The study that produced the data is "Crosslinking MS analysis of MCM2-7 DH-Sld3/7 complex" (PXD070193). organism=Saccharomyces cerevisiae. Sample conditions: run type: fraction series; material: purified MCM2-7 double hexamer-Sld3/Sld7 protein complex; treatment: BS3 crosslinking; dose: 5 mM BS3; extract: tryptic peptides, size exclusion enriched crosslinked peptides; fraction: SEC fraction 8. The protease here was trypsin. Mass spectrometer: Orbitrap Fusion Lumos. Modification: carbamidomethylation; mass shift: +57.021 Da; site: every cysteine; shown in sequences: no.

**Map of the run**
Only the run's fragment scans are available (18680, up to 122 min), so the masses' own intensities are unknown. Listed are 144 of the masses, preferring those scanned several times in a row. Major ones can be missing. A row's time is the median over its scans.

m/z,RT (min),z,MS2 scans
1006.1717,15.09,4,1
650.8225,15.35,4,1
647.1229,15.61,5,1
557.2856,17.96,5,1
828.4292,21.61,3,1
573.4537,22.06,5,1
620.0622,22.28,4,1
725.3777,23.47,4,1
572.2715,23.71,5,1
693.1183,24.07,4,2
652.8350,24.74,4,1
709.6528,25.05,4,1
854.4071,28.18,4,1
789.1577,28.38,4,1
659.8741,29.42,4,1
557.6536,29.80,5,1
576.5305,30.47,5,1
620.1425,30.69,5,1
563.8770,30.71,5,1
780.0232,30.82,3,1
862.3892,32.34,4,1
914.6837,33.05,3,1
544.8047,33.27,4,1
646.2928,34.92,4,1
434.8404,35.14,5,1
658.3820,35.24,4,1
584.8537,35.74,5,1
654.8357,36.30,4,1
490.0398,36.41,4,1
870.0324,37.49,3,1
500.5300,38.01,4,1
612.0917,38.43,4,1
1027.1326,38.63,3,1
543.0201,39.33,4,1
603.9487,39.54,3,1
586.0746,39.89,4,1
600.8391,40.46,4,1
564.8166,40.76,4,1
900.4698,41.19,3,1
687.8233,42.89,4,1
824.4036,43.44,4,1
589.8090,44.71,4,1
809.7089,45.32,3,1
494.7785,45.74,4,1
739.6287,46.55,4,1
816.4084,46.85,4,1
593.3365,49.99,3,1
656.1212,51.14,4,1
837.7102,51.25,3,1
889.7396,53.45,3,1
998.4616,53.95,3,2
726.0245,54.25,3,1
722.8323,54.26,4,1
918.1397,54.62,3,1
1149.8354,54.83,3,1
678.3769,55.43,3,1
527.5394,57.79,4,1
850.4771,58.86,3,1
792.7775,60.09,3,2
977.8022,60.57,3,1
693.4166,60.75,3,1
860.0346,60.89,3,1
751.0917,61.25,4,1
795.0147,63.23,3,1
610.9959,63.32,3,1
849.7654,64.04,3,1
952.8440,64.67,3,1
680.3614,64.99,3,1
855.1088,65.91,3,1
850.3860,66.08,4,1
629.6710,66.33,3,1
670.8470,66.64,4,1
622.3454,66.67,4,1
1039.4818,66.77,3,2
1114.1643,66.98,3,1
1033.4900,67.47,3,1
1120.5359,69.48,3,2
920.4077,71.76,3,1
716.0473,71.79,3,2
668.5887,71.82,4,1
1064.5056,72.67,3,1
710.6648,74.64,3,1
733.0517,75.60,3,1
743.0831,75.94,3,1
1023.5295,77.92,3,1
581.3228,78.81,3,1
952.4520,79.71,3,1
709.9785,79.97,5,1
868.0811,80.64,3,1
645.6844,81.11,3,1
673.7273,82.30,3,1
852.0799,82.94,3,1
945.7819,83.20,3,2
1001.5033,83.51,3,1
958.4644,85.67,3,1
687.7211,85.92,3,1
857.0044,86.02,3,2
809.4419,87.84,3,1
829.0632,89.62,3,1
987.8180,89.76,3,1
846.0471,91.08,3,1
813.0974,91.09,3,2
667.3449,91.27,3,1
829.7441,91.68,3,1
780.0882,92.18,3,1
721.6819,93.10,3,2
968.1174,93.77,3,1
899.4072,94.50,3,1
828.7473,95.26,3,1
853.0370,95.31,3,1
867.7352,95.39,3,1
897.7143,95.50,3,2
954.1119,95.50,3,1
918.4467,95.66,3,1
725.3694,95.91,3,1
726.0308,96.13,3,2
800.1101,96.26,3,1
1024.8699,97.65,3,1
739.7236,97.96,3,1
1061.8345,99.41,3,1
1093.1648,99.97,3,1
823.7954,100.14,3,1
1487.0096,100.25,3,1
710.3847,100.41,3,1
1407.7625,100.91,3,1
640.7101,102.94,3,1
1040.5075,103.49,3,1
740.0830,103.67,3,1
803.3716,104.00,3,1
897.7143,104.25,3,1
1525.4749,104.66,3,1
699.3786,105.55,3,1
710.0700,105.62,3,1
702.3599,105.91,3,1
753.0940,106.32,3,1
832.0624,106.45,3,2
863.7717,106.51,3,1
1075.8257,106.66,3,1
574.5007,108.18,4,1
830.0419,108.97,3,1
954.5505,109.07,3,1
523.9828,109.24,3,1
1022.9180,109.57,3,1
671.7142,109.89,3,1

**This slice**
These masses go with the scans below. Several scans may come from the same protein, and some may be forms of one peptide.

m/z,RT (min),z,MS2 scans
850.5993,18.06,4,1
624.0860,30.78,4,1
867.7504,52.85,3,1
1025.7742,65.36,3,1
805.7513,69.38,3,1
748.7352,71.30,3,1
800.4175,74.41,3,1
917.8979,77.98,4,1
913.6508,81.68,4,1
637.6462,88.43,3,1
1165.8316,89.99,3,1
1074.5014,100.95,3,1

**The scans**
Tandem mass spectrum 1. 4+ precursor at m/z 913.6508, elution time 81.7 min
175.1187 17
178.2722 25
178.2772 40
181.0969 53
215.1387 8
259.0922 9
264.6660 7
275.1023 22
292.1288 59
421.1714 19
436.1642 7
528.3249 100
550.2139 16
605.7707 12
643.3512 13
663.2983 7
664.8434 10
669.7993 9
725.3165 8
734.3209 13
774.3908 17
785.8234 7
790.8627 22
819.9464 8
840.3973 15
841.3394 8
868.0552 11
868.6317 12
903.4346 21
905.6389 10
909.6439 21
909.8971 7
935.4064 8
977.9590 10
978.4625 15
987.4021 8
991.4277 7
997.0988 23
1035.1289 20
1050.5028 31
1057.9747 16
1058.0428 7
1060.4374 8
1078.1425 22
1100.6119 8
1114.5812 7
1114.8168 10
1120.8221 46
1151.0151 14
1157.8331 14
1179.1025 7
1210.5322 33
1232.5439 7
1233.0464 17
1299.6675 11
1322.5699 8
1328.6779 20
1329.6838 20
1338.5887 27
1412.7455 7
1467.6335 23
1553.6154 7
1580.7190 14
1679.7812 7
Matched peaks:
175.1187: y1 +R
528.3249: y4 +PQK
264.6660: y4^2
643.3512: y5 +D
774.3908: y6 +M
903.4346: y7 +E
1050.5028: y8 +F
1210.5322: y9 +C
605.7707: y9^2
1338.5887: y10 +Q
669.7993: y10^2
1467.6335: y11 +E
734.3209: y11^2
1580.7190: y12 +L
790.8627: y12^2
1679.7812: y13 +V
840.3973: y13^2
977.9590: y15^2 +FQ
1057.9747: y16^2 +C
1151.0151: y17^2 +W
1232.5439: y18^2 +Y
997.0988: y22^3
1120.8221: y25^3 +EEI
292.1288: b2 +YQ
421.1714: b3 +E
550.2139: b4 +E
663.2983: b5 +I
725.3165: y11-18^2
275.1023: b2-17
1553.6154: b23-18^2
259.0922: int EE
436.1642: int CFQ
978.4625: y15^2 13C
1233.0464: y18^2 13C
Peptide: YQEEIWSDHYWCFQVLEQCFEMDPQKR
Estimated probability: 99%
From: Cell division control protein 7 (CDC7, P06243)

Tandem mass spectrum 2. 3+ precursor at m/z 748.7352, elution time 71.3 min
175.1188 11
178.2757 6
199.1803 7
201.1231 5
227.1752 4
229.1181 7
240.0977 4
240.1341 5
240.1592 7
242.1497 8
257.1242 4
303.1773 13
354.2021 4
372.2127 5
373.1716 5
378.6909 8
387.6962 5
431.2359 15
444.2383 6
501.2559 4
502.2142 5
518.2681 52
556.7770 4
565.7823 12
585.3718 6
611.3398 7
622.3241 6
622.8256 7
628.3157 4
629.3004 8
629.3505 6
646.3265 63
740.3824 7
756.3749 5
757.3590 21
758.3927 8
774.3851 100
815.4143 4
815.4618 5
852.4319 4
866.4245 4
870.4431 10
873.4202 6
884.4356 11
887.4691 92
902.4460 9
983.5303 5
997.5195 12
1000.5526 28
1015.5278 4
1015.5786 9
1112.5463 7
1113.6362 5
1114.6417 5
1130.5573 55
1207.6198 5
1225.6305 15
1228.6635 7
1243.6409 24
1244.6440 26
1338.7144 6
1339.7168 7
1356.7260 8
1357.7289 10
Matched peaks: none
Peptide: no reliable match

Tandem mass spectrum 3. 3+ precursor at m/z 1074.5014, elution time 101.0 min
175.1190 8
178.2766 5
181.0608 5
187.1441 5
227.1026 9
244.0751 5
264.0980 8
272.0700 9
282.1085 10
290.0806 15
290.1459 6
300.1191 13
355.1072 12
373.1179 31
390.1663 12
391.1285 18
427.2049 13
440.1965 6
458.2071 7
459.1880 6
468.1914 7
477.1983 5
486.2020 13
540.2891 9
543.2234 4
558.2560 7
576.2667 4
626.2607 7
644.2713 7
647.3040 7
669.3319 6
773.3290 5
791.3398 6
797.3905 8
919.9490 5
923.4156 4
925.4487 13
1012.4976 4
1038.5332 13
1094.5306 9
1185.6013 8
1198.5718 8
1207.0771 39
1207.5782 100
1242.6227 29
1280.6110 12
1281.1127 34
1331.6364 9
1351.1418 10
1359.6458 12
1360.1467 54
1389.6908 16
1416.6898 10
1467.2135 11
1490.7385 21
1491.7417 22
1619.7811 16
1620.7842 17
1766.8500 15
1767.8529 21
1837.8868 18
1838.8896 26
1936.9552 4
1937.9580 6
Matched peaks:
175.1190: y1 +R
290.1459: y2 +D
427.2049: y3 +H
540.2891: y4 +L
669.3319: y5 +E
797.3905: y6 +Q
925.4487: y7 +Q
1038.5332: y8 +L
1185.6013: y9 +F
1242.6227: y10 +G
1389.6908: y11 +F
1490.7385: y12 +T
1619.7811: y13 +E
1766.8500: y14 +F
1837.8868: y15 +A
1936.9552: y16 +V
1012.4976: y17^2 +S
1207.0771: y20^2 +PEY
1280.6110: y21^2 +F
1359.6458: y23^2 +GT
290.0806: b2 +EC
391.1285: b3 +T
1198.5718: y20-17^2
1351.1418: y23-17^2
272.0700: b2-18
373.1179: b3-18
486.2020: b4-18
543.2234: b5-18
644.2713: b6-18
791.3398: b7-18
227.1026: int PE
390.1663: int PEY
477.1983: int PEYS
576.2667: int PEYSV
647.3040: int PEYSVA
1207.5782: y20^2 13C
1281.1127: y21^2 13C
1491.7417: y12 13C
1620.7842: y13 13C
1767.8529: y14 13C
1838.8896: y15 13C
1937.9580: y16 13C
Peptide: ECTIGTFPEYSVAFETFGFLQQELHDR
Estimated probability: 99%
From: Cell division control protein 7 (CDC7, P06243)

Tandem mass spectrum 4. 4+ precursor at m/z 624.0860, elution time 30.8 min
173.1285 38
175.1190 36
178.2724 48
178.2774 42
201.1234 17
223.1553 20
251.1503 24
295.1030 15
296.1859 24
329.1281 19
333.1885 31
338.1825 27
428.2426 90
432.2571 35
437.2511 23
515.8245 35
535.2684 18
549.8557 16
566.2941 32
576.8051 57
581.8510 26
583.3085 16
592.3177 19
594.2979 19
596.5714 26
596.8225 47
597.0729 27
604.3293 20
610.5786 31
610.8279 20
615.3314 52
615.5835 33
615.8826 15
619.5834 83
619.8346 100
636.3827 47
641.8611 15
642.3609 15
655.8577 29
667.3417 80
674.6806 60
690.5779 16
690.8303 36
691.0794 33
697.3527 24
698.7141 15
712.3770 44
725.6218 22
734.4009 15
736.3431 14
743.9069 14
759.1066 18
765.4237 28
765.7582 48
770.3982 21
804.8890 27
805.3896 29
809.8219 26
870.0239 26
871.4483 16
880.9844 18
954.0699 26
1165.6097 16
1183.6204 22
Matched peaks: none
Peptide: no reliable match

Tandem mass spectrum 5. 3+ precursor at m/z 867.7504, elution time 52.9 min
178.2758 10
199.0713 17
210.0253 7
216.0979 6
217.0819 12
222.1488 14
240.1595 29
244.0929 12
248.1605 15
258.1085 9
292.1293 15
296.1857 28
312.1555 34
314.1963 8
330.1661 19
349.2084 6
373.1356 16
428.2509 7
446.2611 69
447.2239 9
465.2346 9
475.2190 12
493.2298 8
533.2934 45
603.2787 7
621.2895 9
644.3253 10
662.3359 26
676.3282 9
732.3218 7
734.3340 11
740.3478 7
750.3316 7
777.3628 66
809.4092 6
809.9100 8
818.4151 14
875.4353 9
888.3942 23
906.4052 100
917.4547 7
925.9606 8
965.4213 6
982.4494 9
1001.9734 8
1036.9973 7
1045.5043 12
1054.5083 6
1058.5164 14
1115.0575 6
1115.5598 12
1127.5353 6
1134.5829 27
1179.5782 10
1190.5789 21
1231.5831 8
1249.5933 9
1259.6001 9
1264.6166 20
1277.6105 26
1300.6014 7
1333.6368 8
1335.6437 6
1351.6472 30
Matched peaks:
1134.5829: y9
1001.9734: y16^2
1058.5164: y17^2 +L
1115.0575: y18^2 +I
1179.5782: y19^2 +E
244.0929: b2 +NE
373.1356: b3 +E
734.3340: b12^2
1054.5083: b9-18
216.0979: a2
1115.5598: y18^2 13C
Peptide: NEEILTDKEEHEPAYWELLDK
Estimated probability: 90%
From: E3 ubiquitin-protein ligase TOM1 (TOM1, Q03280)

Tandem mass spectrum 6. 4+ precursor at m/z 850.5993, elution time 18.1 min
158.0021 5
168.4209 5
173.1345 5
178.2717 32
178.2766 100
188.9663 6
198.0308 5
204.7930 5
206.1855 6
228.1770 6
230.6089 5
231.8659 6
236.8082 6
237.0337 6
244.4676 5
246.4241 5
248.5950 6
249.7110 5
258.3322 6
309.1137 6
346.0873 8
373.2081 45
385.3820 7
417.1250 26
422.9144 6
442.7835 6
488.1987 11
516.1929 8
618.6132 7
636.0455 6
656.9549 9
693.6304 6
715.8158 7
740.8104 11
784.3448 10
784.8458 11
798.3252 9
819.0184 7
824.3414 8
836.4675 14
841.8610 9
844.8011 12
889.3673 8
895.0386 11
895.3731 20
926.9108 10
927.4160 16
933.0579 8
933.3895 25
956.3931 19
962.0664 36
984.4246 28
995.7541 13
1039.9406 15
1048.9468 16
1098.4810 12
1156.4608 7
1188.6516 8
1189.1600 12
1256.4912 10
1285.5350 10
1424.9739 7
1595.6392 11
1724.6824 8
Matched peaks:
373.2081: y3 +PEK
715.8158: y13^2
784.3448: y14^2 +H
841.8610: y15^2 +D
926.9108: y17^2 +GL
984.4246: y18^2 +N[Deamidated]
1048.9468: y19^2 +E
1098.4810: y20^2 +V
895.0386: y24^3
933.0579: y25^3 +N
962.0664: y26^3 +S
417.1250: b4
516.1929: b5 +V
1039.9406: y19-18^2
488.1987: a5
346.0873: int DDD
784.8458: y14^2 13C
895.3731: y24^3 13C
927.4160: y17^2 13C
933.3895: y25^3 13C
Peptide: ADDDVSNNDEEVEN[Deamidated]GLDHGNSNDRNNADPEK
Estimated probability: 85%
From: E3 ubiquitin-protein ligase TOM1 (TOM1, Q03280)

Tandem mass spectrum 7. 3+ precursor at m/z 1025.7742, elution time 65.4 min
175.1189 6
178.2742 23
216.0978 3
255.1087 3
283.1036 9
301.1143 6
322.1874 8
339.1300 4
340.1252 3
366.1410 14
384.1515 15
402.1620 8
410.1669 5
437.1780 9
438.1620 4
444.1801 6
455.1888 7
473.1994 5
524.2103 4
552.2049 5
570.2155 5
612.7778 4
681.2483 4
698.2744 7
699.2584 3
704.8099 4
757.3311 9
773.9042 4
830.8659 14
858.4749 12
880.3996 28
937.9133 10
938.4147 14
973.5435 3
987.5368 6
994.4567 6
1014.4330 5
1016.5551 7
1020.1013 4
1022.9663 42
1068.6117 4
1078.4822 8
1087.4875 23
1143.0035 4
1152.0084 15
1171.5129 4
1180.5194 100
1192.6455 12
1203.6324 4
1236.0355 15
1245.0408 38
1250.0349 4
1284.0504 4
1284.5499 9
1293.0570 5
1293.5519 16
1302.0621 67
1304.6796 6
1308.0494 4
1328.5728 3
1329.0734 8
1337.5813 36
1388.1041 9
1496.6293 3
Matched peaks: none
Peptide: not identified

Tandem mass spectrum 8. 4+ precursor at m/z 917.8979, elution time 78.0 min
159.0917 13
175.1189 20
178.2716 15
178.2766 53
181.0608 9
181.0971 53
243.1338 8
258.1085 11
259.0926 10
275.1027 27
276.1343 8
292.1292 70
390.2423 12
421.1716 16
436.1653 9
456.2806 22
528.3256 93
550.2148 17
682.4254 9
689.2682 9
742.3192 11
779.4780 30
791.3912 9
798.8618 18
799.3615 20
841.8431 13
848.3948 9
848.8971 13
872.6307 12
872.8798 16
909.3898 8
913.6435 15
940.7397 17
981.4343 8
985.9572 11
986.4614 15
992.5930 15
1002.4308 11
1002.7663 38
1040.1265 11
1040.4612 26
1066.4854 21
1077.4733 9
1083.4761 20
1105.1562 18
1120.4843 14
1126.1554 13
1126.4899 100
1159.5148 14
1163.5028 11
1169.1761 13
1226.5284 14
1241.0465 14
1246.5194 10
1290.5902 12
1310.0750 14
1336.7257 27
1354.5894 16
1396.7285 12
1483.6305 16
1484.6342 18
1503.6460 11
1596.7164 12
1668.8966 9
Matched peaks:
175.1189: y1 +R
528.3256: y4 +PQK
1226.5284: y9
1354.5894: y10 +Q
1483.6305: y11 +E
742.3192: y11^2
1596.7164: y12 +L
798.8618: y12^2
848.3948: y13^2 +V
985.9572: y15^2 +FQ
1002.4308: y22^3
1040.1265: y23^3 +I
1126.1554: y25^3 +EE
292.1292: b2 +YQ
421.1716: b3 +E
550.2148: b4 +E
1290.5902: y10-64
275.1027: b2-17
436.1653: int CFQ
159.0917: imm W
799.3615: y12^2 13C
848.8971: y13^2 13C
986.4614: y15^2 13C
1002.7663: y22^3 13C
1040.4612: y23^3 13C
1126.4899: y25^3 13C
1484.6342: y11 13C
Peptide: YQEEIWSDHYWCFQVLEQCFEM[Oxidation]DPQKR via the M+1 peak
Estimated probability: 90%
Close rivals: YQEEIWSDHYWCFQ[Deamidated]VLEQCFEM[Oxidation]DPQKR [10%]
Deamidation and a 13C precursor both add about 1 Da.
From: Cell division control protein 7 (CDC7, P06243)

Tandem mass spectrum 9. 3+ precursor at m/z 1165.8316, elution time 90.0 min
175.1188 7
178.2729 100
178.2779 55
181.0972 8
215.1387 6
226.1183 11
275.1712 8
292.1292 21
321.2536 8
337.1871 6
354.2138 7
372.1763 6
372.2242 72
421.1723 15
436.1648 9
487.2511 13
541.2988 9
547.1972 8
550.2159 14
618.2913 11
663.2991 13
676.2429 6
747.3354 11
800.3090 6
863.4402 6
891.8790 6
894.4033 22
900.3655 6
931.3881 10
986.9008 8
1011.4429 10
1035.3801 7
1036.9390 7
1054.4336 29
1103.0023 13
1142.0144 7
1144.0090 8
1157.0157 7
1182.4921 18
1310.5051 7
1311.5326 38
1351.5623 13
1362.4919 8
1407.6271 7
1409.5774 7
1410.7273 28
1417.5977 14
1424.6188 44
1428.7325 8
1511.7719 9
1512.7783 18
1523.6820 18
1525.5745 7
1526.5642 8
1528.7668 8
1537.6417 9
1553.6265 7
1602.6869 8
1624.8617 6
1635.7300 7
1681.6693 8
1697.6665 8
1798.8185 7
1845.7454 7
Against scan 1, the neutral mass is about 156.10 Da lighter. Recurring here: scan 1's b2, b3, b4 and b5. Shifted by that mass: scan 1's y4 to 372.2242 (y3 here), y5 to 487.2511 (y4 here), y6 to 618.2913 (y5 here), y7 to 747.3354 (y6 here), y8 to 894.4033 (y7 here).
Matched peaks:
275.1712: y2 +QK
372.2242: y3 +P
487.2511: y4 +D
618.2913: y5 +M
747.3354: y6 +E
894.4033: y7 +F
1054.4336: y8 +C
1182.4921: y9 +Q
1311.5326: y10 +E
1424.6188: y11 +L
1523.6820: y12 +V
1798.8185: y14 +FQ
1602.6869: y24^2
292.1292: b2 +YQ
421.1723: b3 +E
550.2159: b4 +E
663.2991: b5 +I
1351.5623: b10
1537.6417: b11 +W
1697.6665: b12 +C
986.9008: b14^2 +FQ
354.2138: y3-18
1553.6265: b23-18^2
226.1183: int PQ
372.1763: int EEI
436.1648: int CFQ
Peptide: YQEEIWSDHYWCFQVLEQCFEMDPQK
Estimated probability: 99%
From: Cell division control protein 7 (CDC7, P06243)

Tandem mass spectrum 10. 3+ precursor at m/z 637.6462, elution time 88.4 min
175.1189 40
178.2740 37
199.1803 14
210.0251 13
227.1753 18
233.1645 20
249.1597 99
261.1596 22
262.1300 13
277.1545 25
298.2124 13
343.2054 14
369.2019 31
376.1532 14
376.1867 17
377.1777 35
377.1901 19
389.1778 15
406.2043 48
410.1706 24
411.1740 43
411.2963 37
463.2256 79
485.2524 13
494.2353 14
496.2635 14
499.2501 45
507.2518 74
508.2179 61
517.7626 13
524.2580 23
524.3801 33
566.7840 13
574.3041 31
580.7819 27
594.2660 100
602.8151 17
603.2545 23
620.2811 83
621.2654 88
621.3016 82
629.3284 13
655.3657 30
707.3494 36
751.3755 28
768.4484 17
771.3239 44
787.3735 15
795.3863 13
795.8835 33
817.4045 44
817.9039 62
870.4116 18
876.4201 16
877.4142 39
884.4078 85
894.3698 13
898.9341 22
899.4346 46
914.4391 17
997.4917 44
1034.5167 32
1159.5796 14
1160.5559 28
Matched peaks:
175.1189: y1 +R
406.2043: y4 +GSS
507.2518: y5 +T
751.3755: y7 +IM
914.4391: y8 +Y
277.1545: b2 +IY
771.3239: b6
884.4078: b7 +L
997.4917: b8 +L
1160.5559: b9 +Y
389.1778: y4-17
620.2811: y6-18
621.2654: y6-17
249.1597: a2
Peptide: IYNELNLLYIMTGSSR and an aluminium ion in place of three protons (+23.958 Da), position not fixed by the fragments
Estimated probability: 90%
From: Cell division control protein 7 (CDC7, P06243)

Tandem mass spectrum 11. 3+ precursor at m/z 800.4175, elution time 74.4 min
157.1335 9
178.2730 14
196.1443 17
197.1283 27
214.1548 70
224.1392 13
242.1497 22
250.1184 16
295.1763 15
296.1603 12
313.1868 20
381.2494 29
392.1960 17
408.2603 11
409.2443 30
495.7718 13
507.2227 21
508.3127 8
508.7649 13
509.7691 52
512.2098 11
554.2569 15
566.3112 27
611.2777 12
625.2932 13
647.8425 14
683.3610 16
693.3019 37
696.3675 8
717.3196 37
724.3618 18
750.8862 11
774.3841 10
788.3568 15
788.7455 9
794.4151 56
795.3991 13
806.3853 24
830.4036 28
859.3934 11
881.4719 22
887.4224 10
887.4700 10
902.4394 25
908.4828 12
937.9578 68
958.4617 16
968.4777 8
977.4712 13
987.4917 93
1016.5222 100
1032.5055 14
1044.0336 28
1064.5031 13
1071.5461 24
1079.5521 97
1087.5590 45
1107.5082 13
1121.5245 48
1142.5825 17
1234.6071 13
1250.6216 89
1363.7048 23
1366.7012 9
Matched peaks:
392.1960: y3 +NMK
507.2227: y4 +D
693.3019: y5 +W
806.3853: y6 +L
1016.5222: y8 +PL
508.7649: y8^2
1087.5590: y9 +A
1250.6216: y10 +Y
1363.7048: y11 +I
750.8862: y12^2 +H
902.4394: y15^2 +STD
937.9578: y16^2 +A
987.4917: y17^2 +V
1044.0336: y18^2 +I
1079.5521: y19^2 +A
242.1497: b2 +QI
313.1868: b3 +A
224.1392: b2-18
295.1763: b3-18
296.1603: b3-17
408.2603: b4-18
409.2443: b4-17
508.3127: b5-17
881.4719: b9-18
509.7691: b10-18^2
566.3112: b11-18^2
647.8425: b12-18^2
1366.7012: b13-17
683.3610: b13-18^2
214.1548: a2
794.4151: precursor-18^3
Peptide: QIAIVASTDHIYAPLLWDNMK
Estimated probability: 99%
From: Origin recognition complex subunit 2 (ORC2, P32833)

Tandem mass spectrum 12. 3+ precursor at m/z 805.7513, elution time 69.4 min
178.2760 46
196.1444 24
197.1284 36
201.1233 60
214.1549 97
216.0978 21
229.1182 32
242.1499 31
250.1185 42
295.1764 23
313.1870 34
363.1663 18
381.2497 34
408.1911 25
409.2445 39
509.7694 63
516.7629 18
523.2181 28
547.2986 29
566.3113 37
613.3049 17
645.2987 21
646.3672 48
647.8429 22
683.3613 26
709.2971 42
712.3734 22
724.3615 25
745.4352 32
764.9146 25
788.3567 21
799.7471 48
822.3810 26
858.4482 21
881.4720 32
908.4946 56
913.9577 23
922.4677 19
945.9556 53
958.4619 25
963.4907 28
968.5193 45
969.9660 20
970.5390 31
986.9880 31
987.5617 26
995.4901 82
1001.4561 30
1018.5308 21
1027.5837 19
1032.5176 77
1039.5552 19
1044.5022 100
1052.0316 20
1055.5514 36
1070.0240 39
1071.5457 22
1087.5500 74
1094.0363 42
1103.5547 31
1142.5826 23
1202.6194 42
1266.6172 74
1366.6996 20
Against scan 11, the neutral mass is about 16.00 Da heavier. Recurring here: that scan's b2 and b3. Shifted by that mass: that scan's y3 to 408.1911, y4 to 523.2181, y5 to 709.2971, y6 to 822.3810, y8 to 1032.5176.
Matched peaks:
408.1911: y3 +NM[Oxidation]K
523.2181: y4 +D
709.2971: y5 +W
822.3810: y6 +L
1032.5176: y8 +PL
516.7629: y8^2
1103.5547: y9 +A
1266.6172: y10 +Y
945.9556: y16^2
995.4901: y17^2 +V
1052.0316: y18^2 +I
1087.5500: y19^2 +A
242.1499: b2 +QI
313.1870: b3 +A
645.2987: y5-64
968.5193: y8-64
1039.5552: y9-64
1202.6194: y10-64
913.9577: y16-64^2
963.4907: y17-64^2
1055.5514: y19-64^2
295.1764: b3-18
409.2445: b4-17
881.4720: b9-18
1018.5308: b10-18
509.7694: b10-18^2
566.3113: b11-18^2
647.8429: b12-18^2
1366.6996: b13-17
683.3613: b13-18^2
214.1549: a2
799.7471: precursor-18^3
Peptide: QIAIVASTDHIYAPLLWDNM[Oxidation]K
Estimated probability: 99%
From: Origin recognition complex subunit 2 (ORC2, P32833)

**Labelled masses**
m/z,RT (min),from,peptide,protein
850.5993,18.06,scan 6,ADDDVSNNDEEVEN[Deamidated]GLDHGNSNDRNNADPEK,TOM1
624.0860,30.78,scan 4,not assigned,-
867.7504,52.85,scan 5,NEEILTDKEEHEPAYWELLDK,TOM1
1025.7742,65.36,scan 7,not assigned,-
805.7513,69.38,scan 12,QIAIVASTDHIYAPLLWDNM[Oxidation]K,ORC2
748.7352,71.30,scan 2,not assigned,-
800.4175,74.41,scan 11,QIAIVASTDHIYAPLLWDNMK,ORC2
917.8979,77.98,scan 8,YQEEIWSDHYWCFQVLEQCFEM[Oxidation]DPQKR via the M+1 peak,CDC7
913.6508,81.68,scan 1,YQEEIWSDHYWCFQVLEQCFEMDPQKR,CDC7
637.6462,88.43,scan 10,"IYNELNLLYIMTGSSR, carrying an aluminium ion in place of three protons (+23.958 Da) at an undetermined site",CDC7
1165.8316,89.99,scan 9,YQEEIWSDHYWCFQVLEQCFEMDPQK,CDC7
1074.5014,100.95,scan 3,ECTIGTFPEYSVAFETFGFLQQELHDR,CDC7

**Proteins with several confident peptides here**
- Scans 1, 3, 8, 9 and 10: 4 peptides of Cell division control protein 7 (CDC7, P06243). These scans cover residues 87-102, 380-406 and 431-457 of its 507 residues.
- Scans 5 and 6: 2 peptides of E3 ubiquitin-protein ligase TOM1 (TOM1, Q03280). These scans cover residues 709-729 and 2413-2443 of its 3268 residues.